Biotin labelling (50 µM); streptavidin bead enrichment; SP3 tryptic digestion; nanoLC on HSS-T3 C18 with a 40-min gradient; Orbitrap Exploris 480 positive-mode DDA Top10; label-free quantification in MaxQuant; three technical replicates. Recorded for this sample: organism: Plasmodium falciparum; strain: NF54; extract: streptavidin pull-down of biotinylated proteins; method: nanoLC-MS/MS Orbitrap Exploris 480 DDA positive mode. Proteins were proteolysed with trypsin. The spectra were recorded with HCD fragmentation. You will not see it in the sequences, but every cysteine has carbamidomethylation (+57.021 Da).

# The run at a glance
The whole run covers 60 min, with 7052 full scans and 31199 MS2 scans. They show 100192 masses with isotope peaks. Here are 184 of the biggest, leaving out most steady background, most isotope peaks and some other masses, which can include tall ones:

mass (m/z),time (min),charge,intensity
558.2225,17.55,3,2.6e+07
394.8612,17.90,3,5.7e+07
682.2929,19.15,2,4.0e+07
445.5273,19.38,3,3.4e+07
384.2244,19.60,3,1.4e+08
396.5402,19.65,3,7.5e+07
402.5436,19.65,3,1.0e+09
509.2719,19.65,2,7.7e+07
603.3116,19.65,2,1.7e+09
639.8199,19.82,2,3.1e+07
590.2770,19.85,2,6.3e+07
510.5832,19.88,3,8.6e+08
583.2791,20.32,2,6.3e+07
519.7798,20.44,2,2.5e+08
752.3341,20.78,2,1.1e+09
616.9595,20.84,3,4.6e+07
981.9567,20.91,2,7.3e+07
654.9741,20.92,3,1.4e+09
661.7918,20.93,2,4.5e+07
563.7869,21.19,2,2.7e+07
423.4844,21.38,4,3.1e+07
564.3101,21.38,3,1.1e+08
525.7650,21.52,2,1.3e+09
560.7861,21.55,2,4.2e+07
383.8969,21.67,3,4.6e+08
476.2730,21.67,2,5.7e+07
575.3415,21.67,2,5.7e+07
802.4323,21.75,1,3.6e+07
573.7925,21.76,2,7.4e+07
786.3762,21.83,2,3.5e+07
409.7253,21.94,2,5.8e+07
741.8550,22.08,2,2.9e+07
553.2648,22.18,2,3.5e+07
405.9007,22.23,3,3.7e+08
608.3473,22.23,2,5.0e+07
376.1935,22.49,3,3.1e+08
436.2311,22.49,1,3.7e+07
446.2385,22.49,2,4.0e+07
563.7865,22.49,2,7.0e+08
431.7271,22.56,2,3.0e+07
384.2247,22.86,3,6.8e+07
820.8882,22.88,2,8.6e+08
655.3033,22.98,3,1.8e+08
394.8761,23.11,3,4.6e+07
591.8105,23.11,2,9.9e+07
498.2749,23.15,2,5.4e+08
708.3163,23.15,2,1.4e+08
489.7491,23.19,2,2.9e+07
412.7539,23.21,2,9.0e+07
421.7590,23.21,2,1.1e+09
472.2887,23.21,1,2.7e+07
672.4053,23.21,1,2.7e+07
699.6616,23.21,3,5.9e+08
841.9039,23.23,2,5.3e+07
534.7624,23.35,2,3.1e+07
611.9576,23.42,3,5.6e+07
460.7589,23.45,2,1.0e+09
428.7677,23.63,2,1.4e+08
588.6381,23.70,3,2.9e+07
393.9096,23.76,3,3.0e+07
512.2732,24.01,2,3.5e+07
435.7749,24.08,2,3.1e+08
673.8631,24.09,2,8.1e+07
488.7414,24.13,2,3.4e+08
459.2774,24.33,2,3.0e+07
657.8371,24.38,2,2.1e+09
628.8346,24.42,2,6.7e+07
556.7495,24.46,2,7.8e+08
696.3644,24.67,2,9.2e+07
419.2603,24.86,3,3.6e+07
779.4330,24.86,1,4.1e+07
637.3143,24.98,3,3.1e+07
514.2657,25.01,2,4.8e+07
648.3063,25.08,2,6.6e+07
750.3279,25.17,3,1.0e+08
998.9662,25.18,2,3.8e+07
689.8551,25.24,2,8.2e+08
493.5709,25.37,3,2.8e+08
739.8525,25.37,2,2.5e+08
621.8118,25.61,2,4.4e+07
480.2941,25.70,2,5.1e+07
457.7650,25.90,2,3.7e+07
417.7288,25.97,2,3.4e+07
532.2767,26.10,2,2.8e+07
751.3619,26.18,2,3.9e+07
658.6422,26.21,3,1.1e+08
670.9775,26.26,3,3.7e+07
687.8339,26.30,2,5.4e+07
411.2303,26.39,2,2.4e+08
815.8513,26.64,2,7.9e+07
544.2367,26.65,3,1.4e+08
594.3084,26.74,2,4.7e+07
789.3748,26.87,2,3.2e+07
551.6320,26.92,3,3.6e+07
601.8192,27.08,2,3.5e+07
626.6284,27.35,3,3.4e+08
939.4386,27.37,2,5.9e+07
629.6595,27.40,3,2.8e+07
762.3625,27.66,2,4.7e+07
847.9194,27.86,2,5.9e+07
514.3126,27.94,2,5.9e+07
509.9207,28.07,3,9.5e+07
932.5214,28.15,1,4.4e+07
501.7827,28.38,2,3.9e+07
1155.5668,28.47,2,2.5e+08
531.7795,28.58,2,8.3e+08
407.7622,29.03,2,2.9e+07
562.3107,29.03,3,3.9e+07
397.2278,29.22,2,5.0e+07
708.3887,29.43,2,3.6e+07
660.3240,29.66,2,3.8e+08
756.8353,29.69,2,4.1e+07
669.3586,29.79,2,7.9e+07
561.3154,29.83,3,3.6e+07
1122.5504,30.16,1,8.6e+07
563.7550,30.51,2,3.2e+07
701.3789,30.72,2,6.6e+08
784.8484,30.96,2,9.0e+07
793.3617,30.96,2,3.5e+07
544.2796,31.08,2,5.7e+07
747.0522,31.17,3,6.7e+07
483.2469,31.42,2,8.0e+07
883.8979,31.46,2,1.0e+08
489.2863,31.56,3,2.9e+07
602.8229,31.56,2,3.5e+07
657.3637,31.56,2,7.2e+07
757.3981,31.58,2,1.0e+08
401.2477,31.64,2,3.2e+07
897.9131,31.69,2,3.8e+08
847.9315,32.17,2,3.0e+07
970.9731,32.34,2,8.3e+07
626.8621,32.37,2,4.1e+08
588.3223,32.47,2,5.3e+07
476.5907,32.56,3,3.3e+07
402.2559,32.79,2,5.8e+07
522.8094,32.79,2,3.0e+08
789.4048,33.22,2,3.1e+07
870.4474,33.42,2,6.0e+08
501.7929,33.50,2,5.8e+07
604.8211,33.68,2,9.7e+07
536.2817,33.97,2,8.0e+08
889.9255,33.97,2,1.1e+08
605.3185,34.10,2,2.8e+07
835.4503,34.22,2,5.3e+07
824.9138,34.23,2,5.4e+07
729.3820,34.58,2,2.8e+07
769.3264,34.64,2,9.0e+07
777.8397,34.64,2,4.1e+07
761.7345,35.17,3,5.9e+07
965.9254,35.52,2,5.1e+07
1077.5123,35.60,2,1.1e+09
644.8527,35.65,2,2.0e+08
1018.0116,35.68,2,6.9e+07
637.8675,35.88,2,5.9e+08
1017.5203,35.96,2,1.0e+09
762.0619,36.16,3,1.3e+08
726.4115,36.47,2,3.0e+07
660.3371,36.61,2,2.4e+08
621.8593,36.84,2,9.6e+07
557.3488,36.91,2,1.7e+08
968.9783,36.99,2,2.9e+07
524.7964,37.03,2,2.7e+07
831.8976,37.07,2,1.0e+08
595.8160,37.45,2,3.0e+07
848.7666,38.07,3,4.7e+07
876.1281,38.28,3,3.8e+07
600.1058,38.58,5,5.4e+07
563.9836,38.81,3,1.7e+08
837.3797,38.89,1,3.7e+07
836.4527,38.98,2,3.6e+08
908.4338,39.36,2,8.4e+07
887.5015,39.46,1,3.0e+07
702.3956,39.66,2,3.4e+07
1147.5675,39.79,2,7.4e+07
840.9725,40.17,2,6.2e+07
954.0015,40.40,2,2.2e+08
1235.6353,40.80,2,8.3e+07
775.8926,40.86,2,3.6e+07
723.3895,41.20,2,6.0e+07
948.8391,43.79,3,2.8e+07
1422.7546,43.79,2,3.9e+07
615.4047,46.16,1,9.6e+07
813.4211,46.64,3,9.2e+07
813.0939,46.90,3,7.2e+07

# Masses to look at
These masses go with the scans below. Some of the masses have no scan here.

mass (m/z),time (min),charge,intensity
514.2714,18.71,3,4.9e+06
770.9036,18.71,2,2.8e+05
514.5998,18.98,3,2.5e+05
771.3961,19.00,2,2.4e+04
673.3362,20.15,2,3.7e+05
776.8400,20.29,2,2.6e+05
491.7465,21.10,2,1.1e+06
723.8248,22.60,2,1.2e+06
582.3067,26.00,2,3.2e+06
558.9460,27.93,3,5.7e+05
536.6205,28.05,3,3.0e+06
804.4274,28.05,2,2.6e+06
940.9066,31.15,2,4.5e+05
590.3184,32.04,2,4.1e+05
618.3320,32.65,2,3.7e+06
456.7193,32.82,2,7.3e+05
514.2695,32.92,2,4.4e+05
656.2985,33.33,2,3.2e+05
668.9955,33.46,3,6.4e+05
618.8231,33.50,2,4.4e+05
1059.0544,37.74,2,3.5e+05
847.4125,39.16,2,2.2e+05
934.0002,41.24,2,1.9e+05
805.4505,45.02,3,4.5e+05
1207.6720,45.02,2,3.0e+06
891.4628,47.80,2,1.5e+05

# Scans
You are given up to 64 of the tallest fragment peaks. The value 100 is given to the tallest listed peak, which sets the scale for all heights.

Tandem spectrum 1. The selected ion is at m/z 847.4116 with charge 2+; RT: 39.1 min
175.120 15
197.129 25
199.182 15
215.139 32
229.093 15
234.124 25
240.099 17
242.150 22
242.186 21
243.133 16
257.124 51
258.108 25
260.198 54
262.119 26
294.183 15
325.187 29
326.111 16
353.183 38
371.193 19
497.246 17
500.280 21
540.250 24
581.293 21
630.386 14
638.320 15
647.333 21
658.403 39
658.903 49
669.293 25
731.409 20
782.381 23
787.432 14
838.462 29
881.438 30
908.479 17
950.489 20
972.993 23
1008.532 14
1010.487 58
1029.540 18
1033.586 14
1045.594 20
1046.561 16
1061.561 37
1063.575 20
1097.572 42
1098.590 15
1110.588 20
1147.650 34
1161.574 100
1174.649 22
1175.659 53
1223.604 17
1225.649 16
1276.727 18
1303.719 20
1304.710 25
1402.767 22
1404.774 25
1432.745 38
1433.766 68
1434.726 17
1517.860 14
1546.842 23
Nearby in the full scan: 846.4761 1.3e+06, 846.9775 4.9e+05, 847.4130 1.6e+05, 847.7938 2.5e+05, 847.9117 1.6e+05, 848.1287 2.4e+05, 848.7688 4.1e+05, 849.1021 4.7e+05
Rank 1: ELNNNVEVIEDMFK
Confidence: 90%
Interpreted peaks:
* 215.139 = a2
* 243.133 = b2
* 294.183 = y2
* 540.250 = y4
* 669.293 = y5
* 782.381 = y6
* 881.438 = y7
* 1010.487 = y8
* 1223.604 = y10

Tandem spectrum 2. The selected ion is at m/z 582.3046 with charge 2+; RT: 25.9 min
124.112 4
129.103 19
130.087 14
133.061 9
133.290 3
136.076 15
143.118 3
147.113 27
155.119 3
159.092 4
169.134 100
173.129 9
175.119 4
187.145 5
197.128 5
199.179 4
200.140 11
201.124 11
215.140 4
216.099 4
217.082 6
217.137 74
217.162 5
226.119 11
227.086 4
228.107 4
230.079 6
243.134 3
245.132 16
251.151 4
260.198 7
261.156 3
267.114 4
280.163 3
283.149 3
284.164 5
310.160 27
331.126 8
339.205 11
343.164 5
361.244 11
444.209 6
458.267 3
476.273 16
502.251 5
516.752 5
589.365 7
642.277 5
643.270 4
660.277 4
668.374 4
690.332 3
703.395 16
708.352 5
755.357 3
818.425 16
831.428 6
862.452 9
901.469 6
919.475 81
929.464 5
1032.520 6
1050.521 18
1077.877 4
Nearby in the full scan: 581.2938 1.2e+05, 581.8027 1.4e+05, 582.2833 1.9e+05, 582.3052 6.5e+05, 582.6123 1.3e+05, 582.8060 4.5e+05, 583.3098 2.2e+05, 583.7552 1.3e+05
Rank 1: LMTDNIDTLK
Confidence: 99%
Interpreted peaks:
* 129.103 = y1-H2O
* 130.087 = y1-NH3
* 147.113 = y1
* 187.145 = int(TL-CO)
* 197.128 = int(TL-H2O)
* 215.140 = int(TL)
* 217.082 = int(TD)
* 217.137 = a2
* 230.079 = int(DN)
* 245.132 = b2
* 260.198 = y2
* 331.126 = int(TDN)
* 343.164 = int(DNI)
* 361.244 = y3
* 444.209 = int(TDNI)
* 458.267 = y4-H2O
* 476.273 = y4
* 516.752 = y9-H2O^2+
* 589.365 = y5
* 703.395 = y6
* 818.425 = y7
* 901.469 = y8-H2O
* 919.475 = y8
* 1032.520 = y9-H2O
* 1050.521 = y9

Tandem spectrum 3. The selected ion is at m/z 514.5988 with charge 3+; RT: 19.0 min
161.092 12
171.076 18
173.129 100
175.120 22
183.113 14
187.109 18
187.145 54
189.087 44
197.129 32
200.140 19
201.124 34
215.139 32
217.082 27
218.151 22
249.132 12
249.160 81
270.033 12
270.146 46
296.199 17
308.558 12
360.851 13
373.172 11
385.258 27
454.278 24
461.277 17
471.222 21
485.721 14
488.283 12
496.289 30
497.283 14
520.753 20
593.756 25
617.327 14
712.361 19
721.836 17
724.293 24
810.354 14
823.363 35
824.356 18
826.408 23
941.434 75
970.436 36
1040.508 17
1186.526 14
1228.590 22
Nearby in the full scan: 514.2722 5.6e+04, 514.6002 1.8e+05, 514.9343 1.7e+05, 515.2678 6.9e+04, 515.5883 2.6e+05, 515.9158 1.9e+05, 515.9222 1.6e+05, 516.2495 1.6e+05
Rank 1: ITVSTVN(+0.98)NEEHVAK
Confidence: 95%
Interpreted peaks:
* 187.145 = a2
* 197.129 = b2-H2O
* 200.140 = y2-H2O
* 201.124 = y2-NH3
* 215.139 = b2
* 218.151 = y2
* 296.199 = b3-H2O
* 454.278 = y4
* 471.222 = y8^2+
* 520.753 = y9^2+
* 712.361 = y6
* 826.408 = y7
* 941.434 = y8
* 1040.508 = y9
* 1228.590 = y11

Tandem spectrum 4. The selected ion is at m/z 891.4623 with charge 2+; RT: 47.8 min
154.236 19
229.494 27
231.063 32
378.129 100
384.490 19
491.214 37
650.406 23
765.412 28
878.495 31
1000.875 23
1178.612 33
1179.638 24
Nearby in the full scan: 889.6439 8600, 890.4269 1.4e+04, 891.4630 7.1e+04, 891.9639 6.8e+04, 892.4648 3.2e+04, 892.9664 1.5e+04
Rank 1: DDFILNWLDVQYLK
Confidence: 90%
Interpreted peaks:
* 231.063 = b2
* 378.129 = b3
* 491.214 = b4
* 765.412 = y6
* 878.495 = y7
* 1178.612 = y9

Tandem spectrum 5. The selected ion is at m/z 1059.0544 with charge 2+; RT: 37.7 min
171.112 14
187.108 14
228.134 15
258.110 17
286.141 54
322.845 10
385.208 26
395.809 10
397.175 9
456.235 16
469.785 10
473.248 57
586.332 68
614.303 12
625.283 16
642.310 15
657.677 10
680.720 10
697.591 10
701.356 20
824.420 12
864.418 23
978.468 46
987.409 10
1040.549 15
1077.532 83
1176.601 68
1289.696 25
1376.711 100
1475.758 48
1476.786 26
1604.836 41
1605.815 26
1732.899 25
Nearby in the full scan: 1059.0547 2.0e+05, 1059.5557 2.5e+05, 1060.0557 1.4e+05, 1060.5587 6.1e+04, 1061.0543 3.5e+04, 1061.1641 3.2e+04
Rank 1: GLDVQEVSLVVNYDLPNSR
Confidence: 99%
Interpreted peaks:
* 171.112 = b2
* 187.108 = int(VS)
* 228.134 = int(VQ)
* 258.110 = int(QE)
* 286.141 = b3
* 385.208 = b4
* 473.248 = y4
* 586.332 = y5
* 625.283 = b6-NH3
* 642.310 = b6
* 701.356 = y6
* 864.418 = y7
* 978.468 = y8
* 1040.549 = b10
* 1077.532 = y9
* 1176.601 = y10
* 1289.696 = y11
* 1376.711 = y12
* 1475.758 = y13
* 1604.836 = y14
* 1732.899 = y15

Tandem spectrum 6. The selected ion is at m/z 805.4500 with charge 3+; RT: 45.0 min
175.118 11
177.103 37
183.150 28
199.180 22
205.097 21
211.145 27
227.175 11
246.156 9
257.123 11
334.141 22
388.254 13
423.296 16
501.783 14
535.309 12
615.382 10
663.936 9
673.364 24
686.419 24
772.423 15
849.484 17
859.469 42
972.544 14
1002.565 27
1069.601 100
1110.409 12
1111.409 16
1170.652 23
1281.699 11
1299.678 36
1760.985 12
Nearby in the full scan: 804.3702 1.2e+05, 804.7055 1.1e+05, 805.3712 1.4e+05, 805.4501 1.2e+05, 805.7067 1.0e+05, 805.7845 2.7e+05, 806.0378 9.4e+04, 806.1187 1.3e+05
Rank 1: LLYQSLVNAIETPISVQEAVAR
Confidence: 99%
Interpreted peaks:
* 175.118 = y1
* 183.150 = int(PI-CO)
* 199.180 = a2
* 211.145 = int(PI)
* 227.175 = b2
* 246.156 = y2
* 535.309 = y10^2+
* 673.364 = y6
* 772.423 = y7
* 859.469 = y8
* 972.544 = y9
* 1002.565 = b9
* 1069.601 = y10
* 1170.652 = y11
* 1281.699 = y12-H2O
* 1299.678 = y12

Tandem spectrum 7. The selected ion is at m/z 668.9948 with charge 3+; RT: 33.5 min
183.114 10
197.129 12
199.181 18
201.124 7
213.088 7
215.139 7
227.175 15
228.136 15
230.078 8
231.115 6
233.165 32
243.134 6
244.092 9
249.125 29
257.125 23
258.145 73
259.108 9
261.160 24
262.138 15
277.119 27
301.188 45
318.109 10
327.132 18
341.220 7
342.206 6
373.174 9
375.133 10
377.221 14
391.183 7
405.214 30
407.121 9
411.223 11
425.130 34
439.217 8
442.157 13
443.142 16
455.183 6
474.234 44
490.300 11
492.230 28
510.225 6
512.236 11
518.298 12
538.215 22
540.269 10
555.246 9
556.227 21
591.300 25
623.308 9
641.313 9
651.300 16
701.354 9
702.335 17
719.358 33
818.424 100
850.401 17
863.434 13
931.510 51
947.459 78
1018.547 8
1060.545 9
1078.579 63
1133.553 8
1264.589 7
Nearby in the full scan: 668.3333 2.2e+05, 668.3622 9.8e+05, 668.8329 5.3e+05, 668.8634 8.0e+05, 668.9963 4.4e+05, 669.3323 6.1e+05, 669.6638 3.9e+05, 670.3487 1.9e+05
Rank 1: AGQLLEEMGNVTHIYSDK
Confidence: 90%
Interpreted peaks:
* 257.125 = b3
* 262.138 = y2
* 373.174 = y6-NH3^2+
* 512.236 = y4
* 863.434 = y7
* 1133.553 = y10
* 1264.589 = y11
Another precursor seems to contribute: SGIFIVQVTEDK (2+), giving b3 258.145, y3 391.183, b4 405.214, y4 492.230, b5 518.298, y5 591.300, y6 719.358, y7 818.424, y8 931.510, y9 1078.579

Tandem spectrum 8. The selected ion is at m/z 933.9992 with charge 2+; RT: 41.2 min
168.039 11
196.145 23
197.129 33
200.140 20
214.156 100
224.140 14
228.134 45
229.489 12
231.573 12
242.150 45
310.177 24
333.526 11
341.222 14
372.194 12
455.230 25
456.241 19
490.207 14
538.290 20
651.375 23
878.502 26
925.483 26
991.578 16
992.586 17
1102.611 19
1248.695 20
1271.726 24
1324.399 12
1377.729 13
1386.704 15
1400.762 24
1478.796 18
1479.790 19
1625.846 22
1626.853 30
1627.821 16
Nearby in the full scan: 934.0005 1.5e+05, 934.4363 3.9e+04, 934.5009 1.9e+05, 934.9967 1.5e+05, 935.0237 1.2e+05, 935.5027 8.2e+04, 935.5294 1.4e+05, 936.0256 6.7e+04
Rank 1: QIFTEEQLNILDLYK
Confidence: 99%
Interpreted peaks:
* 200.140 = int(LN-CO)
* 214.156 = a2
* 224.140 = b2-H2O
* 228.134 = int(LN)
* 242.150 = b2
* 310.177 = y2
* 341.222 = int(LNI)
* 372.194 = b3-NH3
* 538.290 = y4
* 651.375 = y5
* 878.502 = y7
* 925.483 = precursor-NH3^2+
* 991.578 = y8
* 992.586 = y8 isotope
* 1102.611 = y9-NH3
* 1248.695 = y10
* 1377.729 = y11
* 1478.796 = y12
* 1479.790 = y12 isotope
* 1625.846 = y13
* 1626.853 = y13 isotope

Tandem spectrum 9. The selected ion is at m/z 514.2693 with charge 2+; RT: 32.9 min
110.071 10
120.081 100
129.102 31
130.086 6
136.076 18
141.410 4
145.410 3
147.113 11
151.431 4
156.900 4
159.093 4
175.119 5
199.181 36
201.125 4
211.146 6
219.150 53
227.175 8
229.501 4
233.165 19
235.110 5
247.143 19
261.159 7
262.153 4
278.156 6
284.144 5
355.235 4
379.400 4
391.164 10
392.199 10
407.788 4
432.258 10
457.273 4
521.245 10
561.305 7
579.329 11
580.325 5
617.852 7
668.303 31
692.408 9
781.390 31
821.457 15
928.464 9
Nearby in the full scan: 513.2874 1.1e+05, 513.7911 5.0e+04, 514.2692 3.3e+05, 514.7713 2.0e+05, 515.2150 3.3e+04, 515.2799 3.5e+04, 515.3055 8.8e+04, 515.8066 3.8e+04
Rank 1: VFIFENMK
Confidence: 99%
Interpreted peaks:
* 120.081 = imm F
* 129.102 = y1-H2O
* 130.086 = y1-NH3
* 147.113 = y1
* 219.150 = a2
* 233.165 = int(FI-CO)
* 247.143 = b2
* 261.159 = int(FI)
* 278.156 = y2
* 391.164 = int(FEN)
* 392.199 = y3
* 521.245 = y4
* 668.303 = y5
* 781.390 = y6
* 928.464 = y7

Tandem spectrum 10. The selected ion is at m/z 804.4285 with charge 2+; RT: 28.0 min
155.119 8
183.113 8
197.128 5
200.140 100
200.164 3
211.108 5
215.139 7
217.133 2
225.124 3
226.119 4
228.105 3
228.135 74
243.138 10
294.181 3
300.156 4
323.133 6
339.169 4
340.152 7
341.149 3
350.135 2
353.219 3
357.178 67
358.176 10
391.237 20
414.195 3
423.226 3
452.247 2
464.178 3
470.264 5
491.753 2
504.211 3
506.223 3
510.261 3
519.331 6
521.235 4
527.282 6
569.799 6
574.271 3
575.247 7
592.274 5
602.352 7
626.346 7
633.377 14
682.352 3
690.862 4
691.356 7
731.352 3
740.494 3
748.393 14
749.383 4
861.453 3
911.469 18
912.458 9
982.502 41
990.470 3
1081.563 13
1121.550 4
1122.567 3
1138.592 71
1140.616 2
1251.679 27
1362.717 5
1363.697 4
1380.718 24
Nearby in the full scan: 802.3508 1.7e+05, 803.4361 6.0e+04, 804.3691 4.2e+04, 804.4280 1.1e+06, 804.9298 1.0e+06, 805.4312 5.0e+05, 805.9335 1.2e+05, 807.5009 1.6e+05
Rank 1: NIEIGVAYDNKPFK
Confidence: 99%
Interpreted peaks:
* 200.140 = a2
* 211.108 = b2-NH3
* 228.135 = b2
* 294.181 = y2
* 300.156 = int(EIG)
* 339.169 = b3-H2O
* 340.152 = b3-NH3
* 350.135 = int(AYD)
* 357.178 = b3
* 391.237 = y3
* 452.247 = b4-H2O
* 464.178 = int(AYDN)
* 470.264 = b4
* 491.753 = y8^2+
* 510.261 = b5-NH3
* 519.331 = y4
* 521.235 = int(YDNK)
* 527.282 = b5
* 569.799 = y10^2+
* 626.346 = b6
* 633.377 = y5
* 682.352 = y12-NH3^2+
* 690.862 = y12^2+
* 748.393 = y6
* 911.469 = y7
* 982.502 = y8
* 1081.563 = y9
* 1121.550 = y10-NH3
* 1138.592 = y10
* 1251.679 = y11
* 1362.717 = y12-H2O
* 1363.697 = y12-NH3
* 1380.718 = y12

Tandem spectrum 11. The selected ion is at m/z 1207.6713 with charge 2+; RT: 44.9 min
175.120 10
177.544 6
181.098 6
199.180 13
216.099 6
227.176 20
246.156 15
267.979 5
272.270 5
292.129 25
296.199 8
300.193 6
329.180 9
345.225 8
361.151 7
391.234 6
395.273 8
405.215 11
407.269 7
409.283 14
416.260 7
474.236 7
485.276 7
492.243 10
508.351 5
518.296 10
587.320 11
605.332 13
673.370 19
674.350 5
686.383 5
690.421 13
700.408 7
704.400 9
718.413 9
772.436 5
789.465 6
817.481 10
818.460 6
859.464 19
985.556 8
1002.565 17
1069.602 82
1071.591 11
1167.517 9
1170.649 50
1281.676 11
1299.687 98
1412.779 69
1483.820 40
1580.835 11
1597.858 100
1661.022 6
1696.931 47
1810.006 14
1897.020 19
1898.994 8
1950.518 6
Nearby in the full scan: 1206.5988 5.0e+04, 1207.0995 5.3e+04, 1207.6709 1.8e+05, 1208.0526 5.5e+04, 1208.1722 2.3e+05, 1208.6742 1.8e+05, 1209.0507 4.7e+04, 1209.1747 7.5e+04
Same neutral mass as scan 6, in a different charge state and at about the same time. Shared peaks include that scan's y1, y2, y6, y7, y8, y10, y11 and y12.
Rank 1: LLYQSLVNAIETPISVQEAVAR
Confidence: 99%
Interpreted peaks:
* 175.120 = y1
* 199.180 = a2
* 216.099 = int(QS)
* 227.176 = b2
* 246.156 = y2
* 292.129 = int(YQ)
* 300.193 = int(SLV)
* 329.180 = int(QSL)
* 345.225 = y3
* 405.215 = int(LYQ)
* 416.260 = y4
* 492.243 = int(LYQS)
* 518.296 = b4
* 587.320 = b5-H2O
* 605.332 = b5
* 673.370 = y6
* 690.421 = a6
* 700.408 = b6-H2O
* 718.413 = b6
* 772.436 = y7
* 817.481 = b7
* 859.464 = y8
* 1002.565 = b9
* 1069.602 = y10
* 1170.649 = y11
* 1281.676 = y12-H2O
* 1299.687 = y12
* 1412.779 = y13
* 1483.820 = y14
* 1580.835 = y15-NH3
* 1597.858 = y15
* 1696.931 = y16
* 1810.006 = y17
* 1897.020 = y18

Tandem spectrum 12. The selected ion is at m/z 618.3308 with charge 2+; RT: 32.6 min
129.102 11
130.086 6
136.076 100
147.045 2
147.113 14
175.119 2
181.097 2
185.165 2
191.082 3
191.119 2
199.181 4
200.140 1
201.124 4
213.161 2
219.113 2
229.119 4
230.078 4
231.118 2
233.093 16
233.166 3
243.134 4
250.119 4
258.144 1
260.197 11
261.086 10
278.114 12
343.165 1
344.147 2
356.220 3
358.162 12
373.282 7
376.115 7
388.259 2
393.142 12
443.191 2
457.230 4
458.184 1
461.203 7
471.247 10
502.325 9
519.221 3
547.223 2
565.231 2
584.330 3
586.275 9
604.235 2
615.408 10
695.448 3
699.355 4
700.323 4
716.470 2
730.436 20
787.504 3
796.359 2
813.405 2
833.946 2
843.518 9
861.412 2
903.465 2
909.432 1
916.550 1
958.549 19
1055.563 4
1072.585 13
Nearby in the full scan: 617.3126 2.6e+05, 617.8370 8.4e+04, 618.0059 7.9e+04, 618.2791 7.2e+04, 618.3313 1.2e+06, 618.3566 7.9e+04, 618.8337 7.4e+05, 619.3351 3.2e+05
Rank 1: YNDLDIEIIK
Confidence: 99%
Interpreted peaks:
* 129.102 = y1-H2O
* 130.086 = y1-NH3
* 136.076 = imm Y
* 147.113 = y1
* 201.124 = int(DL-CO)
* 229.119 = int(DL)
* 230.078 = int(ND)
* 243.134 = int(IE)
* 250.119 = a2
* 260.197 = y2
* 261.086 = b2-NH3
* 278.114 = b2
* 344.147 = int(DLD)
* 356.220 = int(IEI)
* 358.162 = int(DIE)
* 373.282 = y3
* 376.115 = b3-NH3
* 393.142 = b3
* 457.230 = int(DLDI)
* 471.247 = int(LDIE)
* 502.325 = y4
* 615.408 = y5
* 730.436 = y6
* 843.518 = y7
* 958.549 = y8
* 1055.563 = y9-NH3
* 1072.585 = y9

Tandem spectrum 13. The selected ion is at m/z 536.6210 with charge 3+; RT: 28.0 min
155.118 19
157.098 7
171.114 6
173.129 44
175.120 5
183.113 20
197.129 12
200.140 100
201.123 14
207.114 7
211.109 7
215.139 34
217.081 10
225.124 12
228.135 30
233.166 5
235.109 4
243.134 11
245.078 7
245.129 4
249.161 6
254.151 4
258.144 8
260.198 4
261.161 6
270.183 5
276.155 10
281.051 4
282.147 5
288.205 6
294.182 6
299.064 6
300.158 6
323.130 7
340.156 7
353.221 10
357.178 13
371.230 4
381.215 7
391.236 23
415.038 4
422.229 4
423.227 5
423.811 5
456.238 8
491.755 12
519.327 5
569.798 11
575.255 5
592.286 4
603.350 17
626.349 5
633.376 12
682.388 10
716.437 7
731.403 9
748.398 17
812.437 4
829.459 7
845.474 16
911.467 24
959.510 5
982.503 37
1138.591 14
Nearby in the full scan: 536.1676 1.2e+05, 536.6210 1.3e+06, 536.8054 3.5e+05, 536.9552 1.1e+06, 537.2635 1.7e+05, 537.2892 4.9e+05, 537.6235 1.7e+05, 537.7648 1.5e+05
Same neutral mass as scan 10, at another charge and at about the same time. Shared peaks include scan 10's y4, y5, y6, y7, y8, y8^2+, y10 and y10^2+.
Rank 1: NIEIGVAYDNKPFK
Confidence: 99%
Interpreted peaks:
* 157.098 = int(GV)
* 171.114 = int(IG)
* 200.140 = a2
* 207.114 = int(AY-CO)
* 211.109 = b2-NH3
* 215.139 = int(IE-CO)
* 225.124 = int(IE-H2O)
* 228.135 = b2
* 235.109 = int(AY)
* 243.134 = int(IE)
* 245.129 = int(PF)
* 270.183 = int(IGV)
* 282.147 = int(EIG-H2O)
* 294.182 = y2
* 300.158 = int(EIG)
* 340.156 = b3-NH3
* 357.178 = b3
* 391.236 = y3
* 456.238 = y7^2+
* 491.755 = y8^2+
* 519.327 = y4
* 569.798 = y10^2+
* 626.349 = b6
* 633.376 = y5
* 748.398 = y6
* 911.467 = y7
* 982.503 = y8
* 1138.591 = y10

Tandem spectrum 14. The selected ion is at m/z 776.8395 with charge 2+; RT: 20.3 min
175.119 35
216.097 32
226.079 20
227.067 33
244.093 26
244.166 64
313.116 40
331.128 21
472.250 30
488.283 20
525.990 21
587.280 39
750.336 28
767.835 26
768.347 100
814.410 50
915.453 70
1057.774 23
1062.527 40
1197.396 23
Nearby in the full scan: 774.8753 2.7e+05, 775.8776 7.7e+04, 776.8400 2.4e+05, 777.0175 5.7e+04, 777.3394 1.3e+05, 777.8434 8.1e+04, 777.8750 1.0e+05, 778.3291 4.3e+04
Rank 1: QDSCFTNIDNNPK
Confidence: 99%
Interpreted peaks:
* 216.097 = a2
* 226.079 = b2-H2O
* 227.067 = b2-NH3
* 244.093 = b2
* 244.166 = y2
* 313.116 = b3-H2O
* 331.128 = b3
* 472.250 = y4
* 587.280 = y5
* 767.835 = precursor-H2O^2+
* 814.410 = y7
* 915.453 = y8
* 1062.527 = y9

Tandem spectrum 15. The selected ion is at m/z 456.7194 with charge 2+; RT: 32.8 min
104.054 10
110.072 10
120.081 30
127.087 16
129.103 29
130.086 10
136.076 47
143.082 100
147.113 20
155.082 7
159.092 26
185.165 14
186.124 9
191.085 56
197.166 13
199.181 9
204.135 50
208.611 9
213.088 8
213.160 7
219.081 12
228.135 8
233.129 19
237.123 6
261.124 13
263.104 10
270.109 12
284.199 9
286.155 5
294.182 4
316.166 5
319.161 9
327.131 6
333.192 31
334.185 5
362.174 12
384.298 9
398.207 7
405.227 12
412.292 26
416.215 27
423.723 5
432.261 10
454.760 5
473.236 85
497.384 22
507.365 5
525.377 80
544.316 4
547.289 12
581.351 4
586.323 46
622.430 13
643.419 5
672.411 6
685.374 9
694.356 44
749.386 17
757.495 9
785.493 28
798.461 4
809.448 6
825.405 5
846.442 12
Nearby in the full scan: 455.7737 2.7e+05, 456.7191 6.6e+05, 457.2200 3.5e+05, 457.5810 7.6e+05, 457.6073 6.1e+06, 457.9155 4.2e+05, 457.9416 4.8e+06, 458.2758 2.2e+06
Rank 1: SMFDVWK
Confidence: 99%
Interpreted peaks:
* 104.054 = imm M
* 120.081 = imm F
* 129.103 = y1-H2O
* 130.086 = y1-NH3
* 147.113 = y1
* 159.092 = imm W
* 191.085 = a2
* 219.081 = b2
* 316.166 = y2-NH3
* 333.192 = y2
* 362.174 = int(FDV)
* 432.261 = y3
* 547.289 = y4
* 694.356 = y5
* 825.405 = y6
Another precursor seems to contribute: KLGILPYLGPDGK (3+), giving y2 204.135, y3 319.161, b4 412.292, y4 416.215, y5 473.236, b5 525.377, y6 586.323, b6 622.430, y7 749.386, b7 785.493, y8 846.442

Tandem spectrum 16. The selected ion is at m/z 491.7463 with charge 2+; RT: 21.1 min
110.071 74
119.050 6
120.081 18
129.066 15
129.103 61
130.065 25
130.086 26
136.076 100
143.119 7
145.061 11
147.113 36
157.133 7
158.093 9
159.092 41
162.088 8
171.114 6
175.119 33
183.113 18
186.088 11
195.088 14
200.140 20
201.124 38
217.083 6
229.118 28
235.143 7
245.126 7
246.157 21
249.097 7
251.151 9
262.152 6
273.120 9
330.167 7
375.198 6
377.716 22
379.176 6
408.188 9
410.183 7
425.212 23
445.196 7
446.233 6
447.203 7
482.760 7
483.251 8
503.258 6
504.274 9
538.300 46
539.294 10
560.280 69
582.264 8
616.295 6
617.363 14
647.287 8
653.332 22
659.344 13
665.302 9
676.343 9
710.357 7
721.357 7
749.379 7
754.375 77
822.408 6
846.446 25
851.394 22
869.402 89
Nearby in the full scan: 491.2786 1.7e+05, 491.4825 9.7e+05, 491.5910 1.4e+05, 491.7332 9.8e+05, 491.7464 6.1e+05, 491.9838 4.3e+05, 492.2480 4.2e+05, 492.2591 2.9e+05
Rank 1: IDTDLYSR
Confidence: 99%
Interpreted peaks:
* 136.076 = imm Y
* 158.093 = y1-NH3
* 175.119 = y1
* 201.124 = a2
* 217.083 = int(DT)
* 229.118 = b2
* 245.126 = y2-NH3
* 262.152 = y2
* 330.167 = b3
* 408.188 = y3-NH3
* 425.212 = y3
* 445.196 = b4
* 538.300 = y4
* 653.332 = y5
* 754.375 = y6
* 851.394 = y7-H2O
* 869.402 = y7
Another precursor seems to contribute: NAHSATTWSGQYVGGAEAR (4+), giving b2 186.088, y2 246.157, y3 375.198, b4 410.183, y4 446.233, y5 503.258, y6 560.280, b6 582.264, y7 659.344, y8 822.408

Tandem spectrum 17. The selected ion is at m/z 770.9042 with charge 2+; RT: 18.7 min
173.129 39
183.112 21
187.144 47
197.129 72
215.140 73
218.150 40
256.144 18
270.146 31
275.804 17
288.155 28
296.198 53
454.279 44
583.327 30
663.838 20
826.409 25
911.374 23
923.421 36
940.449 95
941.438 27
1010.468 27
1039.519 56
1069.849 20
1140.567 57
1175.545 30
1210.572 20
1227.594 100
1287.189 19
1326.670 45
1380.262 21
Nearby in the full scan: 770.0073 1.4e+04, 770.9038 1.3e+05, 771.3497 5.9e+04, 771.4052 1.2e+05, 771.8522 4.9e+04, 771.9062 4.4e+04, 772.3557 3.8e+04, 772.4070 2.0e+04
Relative to scan 3, the neutral mass is about 0.98 Da lighter. The peaks in common include scan 3's b2, y2, y4 and y7. Shifted by that mass: that scan's y8 to 940.449, y9 to 1039.519, y11 to 1227.594.
Rank 1: ITVSTVNNEEHVAK
Confidence: 99%
Interpreted peaks:
* 187.144 = a2
* 197.129 = b2-H2O
* 215.140 = b2
* 218.150 = y2
* 270.146 = int(TVS-H2O)
* 288.155 = int(TVS)
* 296.198 = b3-H2O
* 454.279 = y4
* 583.327 = y5
* 663.838 = y12^2+
* 826.409 = y7
* 923.421 = y8-NH3
* 940.449 = y8
* 1039.519 = y9
* 1140.567 = y10
* 1210.572 = y11-NH3
* 1227.594 = y11
* 1326.670 = y12

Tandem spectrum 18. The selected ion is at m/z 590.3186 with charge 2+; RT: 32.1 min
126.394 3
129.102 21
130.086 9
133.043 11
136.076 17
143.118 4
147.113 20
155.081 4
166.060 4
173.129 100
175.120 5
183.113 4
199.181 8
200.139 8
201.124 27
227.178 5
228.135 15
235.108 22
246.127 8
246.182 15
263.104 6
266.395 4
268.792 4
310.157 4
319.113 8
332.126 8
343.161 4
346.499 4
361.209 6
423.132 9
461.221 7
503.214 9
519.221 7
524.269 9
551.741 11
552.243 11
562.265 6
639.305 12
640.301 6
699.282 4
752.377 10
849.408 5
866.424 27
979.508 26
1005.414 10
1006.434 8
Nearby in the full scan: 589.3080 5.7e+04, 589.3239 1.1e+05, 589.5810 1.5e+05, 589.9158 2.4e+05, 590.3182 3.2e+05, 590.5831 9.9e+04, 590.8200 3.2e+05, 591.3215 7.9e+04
Rank 1: SILNLDYDVK
Confidence: 99%
Interpreted peaks:
* 129.102 = y1-H2O
* 130.086 = y1-NH3
* 136.076 = imm Y
* 147.113 = y1
* 173.129 = a2
* 183.113 = b2-H2O
* 199.181 = int(IL-CO)
* 200.139 = int(LN-CO)
* 201.124 = b2
* 227.178 = int(IL)
* 228.135 = int(LN)
* 246.182 = y2
* 343.161 = int(NLD)
* 361.209 = y3
* 524.269 = y4
* 639.305 = y5
* 752.377 = y6
* 849.408 = y7-NH3
* 866.424 = y7
* 979.508 = y8

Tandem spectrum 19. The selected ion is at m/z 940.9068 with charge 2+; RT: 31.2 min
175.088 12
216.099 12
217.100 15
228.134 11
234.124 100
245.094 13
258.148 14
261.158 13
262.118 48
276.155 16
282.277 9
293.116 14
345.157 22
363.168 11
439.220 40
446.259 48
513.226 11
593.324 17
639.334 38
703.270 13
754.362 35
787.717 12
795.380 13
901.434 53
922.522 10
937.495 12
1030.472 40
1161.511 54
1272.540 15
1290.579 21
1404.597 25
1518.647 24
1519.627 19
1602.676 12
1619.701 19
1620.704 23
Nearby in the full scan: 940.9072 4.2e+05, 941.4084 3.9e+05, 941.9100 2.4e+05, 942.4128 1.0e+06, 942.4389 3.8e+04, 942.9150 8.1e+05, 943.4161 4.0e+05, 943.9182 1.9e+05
Rank 1: NFTNNEMEFDSLYEK
Confidence: 99%
Interpreted peaks:
* 216.099 = int(TN)
* 234.124 = a2
* 245.094 = b2-NH3
* 258.148 = y2-H2O
* 262.118 = b2
* 276.155 = y2
* 293.116 = int(YE)
* 345.157 = b3-H2O
* 363.168 = b3
* 439.220 = y3
* 639.334 = y5
* 703.270 = b6-NH3
* 754.362 = y6
* 901.434 = y7
* 1030.472 = y8
* 1161.511 = y9
* 1272.540 = y10-H2O
* 1290.579 = y10
* 1404.597 = y11
* 1518.647 = y12
* 1602.676 = y13-NH3
* 1619.701 = y13
* 1620.704 = y13 isotope

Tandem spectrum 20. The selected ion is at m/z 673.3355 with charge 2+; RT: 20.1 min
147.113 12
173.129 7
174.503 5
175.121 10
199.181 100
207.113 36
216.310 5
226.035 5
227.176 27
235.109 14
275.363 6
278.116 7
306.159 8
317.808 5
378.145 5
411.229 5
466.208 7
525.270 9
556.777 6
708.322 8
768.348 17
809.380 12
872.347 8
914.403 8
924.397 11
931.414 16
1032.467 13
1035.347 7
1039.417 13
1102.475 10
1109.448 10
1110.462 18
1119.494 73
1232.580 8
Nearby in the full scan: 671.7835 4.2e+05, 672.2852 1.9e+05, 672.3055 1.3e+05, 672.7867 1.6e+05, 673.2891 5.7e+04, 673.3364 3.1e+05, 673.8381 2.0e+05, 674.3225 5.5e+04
Rank 1: IISTYNENYTK
Confidence: 99%
Interpreted peaks:
* 147.113 = y1
* 199.181 = a2
* 227.176 = b2
* 278.116 = int(YN)
* 411.229 = y3
* 466.208 = y7^2+
* 525.270 = y4
* 768.348 = y6
* 914.403 = y7-NH3
* 931.414 = y7
* 1032.467 = y8
* 1102.475 = y9-NH3
* 1119.494 = y9
* 1232.580 = y10

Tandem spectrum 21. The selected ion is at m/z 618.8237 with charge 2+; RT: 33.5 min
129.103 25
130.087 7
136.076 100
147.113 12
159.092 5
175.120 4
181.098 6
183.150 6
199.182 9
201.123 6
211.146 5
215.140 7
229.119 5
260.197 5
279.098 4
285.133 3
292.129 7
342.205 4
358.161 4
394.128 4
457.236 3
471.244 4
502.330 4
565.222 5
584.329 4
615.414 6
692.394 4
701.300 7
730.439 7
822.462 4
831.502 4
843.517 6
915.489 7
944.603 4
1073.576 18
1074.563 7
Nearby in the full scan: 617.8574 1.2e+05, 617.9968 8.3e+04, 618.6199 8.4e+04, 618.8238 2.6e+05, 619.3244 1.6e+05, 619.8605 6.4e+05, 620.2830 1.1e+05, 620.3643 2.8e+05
Against scan 12, the neutral mass is about 0.99 Da heavier. The peaks in common include that scan's y1, y2, y4, y5, y6 and y7. Shifted by that mass: scan 12's b2 to 279.098, b3 to 394.128, y9 to 1073.576.
Rank 1: YN(+0.98)DLDIEIIK
Confidence: 99%
Interpreted peaks:
* 129.103 = y1-H2O
* 130.087 = y1-NH3
* 136.076 = imm Y
* 147.113 = y1
* 201.123 = int(DL-CO)
* 229.119 = int(DL)
* 260.197 = y2
* 279.098 = b2
* 342.205 = int(LDI)
* 358.161 = int(DIE)
* 394.128 = b3
* 471.244 = int(LDIE)
* 502.330 = y4
* 615.414 = y5
* 730.439 = y6
* 843.517 = y7
* 1073.576 = y9

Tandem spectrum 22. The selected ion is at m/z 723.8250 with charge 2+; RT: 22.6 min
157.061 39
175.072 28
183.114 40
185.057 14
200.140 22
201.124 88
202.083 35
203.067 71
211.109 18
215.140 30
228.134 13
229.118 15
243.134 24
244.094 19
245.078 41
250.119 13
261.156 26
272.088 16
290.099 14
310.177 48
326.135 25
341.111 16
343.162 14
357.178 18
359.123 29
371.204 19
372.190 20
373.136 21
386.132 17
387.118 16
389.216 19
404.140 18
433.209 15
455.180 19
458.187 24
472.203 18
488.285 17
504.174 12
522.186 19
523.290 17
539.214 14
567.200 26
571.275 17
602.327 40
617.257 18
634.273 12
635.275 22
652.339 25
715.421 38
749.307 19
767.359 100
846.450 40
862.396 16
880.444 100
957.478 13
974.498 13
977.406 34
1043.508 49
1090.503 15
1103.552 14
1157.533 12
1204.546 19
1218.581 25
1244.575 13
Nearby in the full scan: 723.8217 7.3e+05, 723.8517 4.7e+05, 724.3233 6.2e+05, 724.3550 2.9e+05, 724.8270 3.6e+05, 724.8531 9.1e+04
Rank 1: SDSNYIDENVYK
Confidence: 99%
Interpreted peaks:
* 175.072 = a2
* 185.057 = b2-H2O
* 203.067 = b2
* 272.088 = b3-H2O
* 290.099 = b3
* 310.177 = y2
* 341.111 = int(DEN-H2O)
* 343.162 = int(ENV)
* 359.123 = int(DEN)
* 386.132 = b4-H2O
* 387.118 = b4-NH3
* 404.140 = b4
* 458.187 = int(DENV)
* 472.203 = int(IDEN)
* 523.290 = y4
* 539.214 = a5
* 567.200 = b5
* 652.339 = y5
* 767.359 = y6
* 880.444 = y7
* 1043.508 = y8
* 1157.533 = y9
* 1244.575 = y10

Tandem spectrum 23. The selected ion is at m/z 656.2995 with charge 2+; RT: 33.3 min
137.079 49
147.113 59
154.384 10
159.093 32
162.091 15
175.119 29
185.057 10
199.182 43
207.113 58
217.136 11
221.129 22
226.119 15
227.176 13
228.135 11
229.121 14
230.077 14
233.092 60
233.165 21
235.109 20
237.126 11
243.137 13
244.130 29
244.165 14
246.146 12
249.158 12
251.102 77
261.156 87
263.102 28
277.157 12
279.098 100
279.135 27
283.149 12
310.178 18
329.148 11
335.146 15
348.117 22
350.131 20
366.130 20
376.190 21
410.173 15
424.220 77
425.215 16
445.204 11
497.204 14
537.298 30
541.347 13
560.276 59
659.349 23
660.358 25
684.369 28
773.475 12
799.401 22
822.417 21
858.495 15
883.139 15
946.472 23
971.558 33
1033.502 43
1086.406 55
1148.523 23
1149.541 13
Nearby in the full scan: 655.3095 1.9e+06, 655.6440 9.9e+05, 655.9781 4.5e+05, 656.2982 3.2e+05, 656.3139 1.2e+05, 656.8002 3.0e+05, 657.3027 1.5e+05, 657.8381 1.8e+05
Rank 1: YDSFDFLYNK
Confidence: 99%
Interpreted peaks:
* 147.113 = y1
* 244.130 = y2-NH3
* 251.102 = a2
* 261.156 = y2
* 279.098 = b2
* 348.117 = b3-H2O
* 366.130 = b3
* 376.190 = int(DFL)
* 410.173 = int(FDF)
* 424.220 = y3
* 497.204 = int(SFDF)
* 684.369 = y5
* 799.401 = y6
* 946.472 = y7
* 1033.502 = y8
* 1148.523 = y9

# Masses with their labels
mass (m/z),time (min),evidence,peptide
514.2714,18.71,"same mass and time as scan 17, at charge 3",ITVSTVNNEEHVAK
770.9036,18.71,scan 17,ITVSTVNNEEHVAK
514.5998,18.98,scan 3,ITVSTVN(+0.98)NEEHVAK
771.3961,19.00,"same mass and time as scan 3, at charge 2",ITVSTVN(+0.98)NEEHVAK
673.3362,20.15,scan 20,IISTYNENYTK
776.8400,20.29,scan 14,QDSCFTNIDNNPK
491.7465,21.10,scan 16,IDTDLYSR
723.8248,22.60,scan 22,SDSNYIDENVYK
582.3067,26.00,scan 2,LMTDNIDTLK
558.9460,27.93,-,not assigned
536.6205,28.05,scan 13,NIEIGVAYDNKPFK
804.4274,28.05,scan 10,NIEIGVAYDNKPFK
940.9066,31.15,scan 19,NFTNNEMEFDSLYEK
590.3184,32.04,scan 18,SILNLDYDVK
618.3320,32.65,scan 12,YNDLDIEIIK
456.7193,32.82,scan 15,SMFDVWK
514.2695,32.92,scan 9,VFIFENMK
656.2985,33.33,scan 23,YDSFDFLYNK
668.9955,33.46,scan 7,AGQLLEEMGNVTHIYSDK
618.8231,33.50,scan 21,YN(+0.98)DLDIEIIK
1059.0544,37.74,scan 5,GLDVQEVSLVVNYDLPNSR
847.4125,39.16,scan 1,ELNNNVEVIEDMFK
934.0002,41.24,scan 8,QIFTEEQLNILDLYK
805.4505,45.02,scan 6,LLYQSLVNAIETPISVQEAVAR
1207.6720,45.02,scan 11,LLYQSLVNAIETPISVQEAVAR
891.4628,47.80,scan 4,DDFILNWLDVQYLK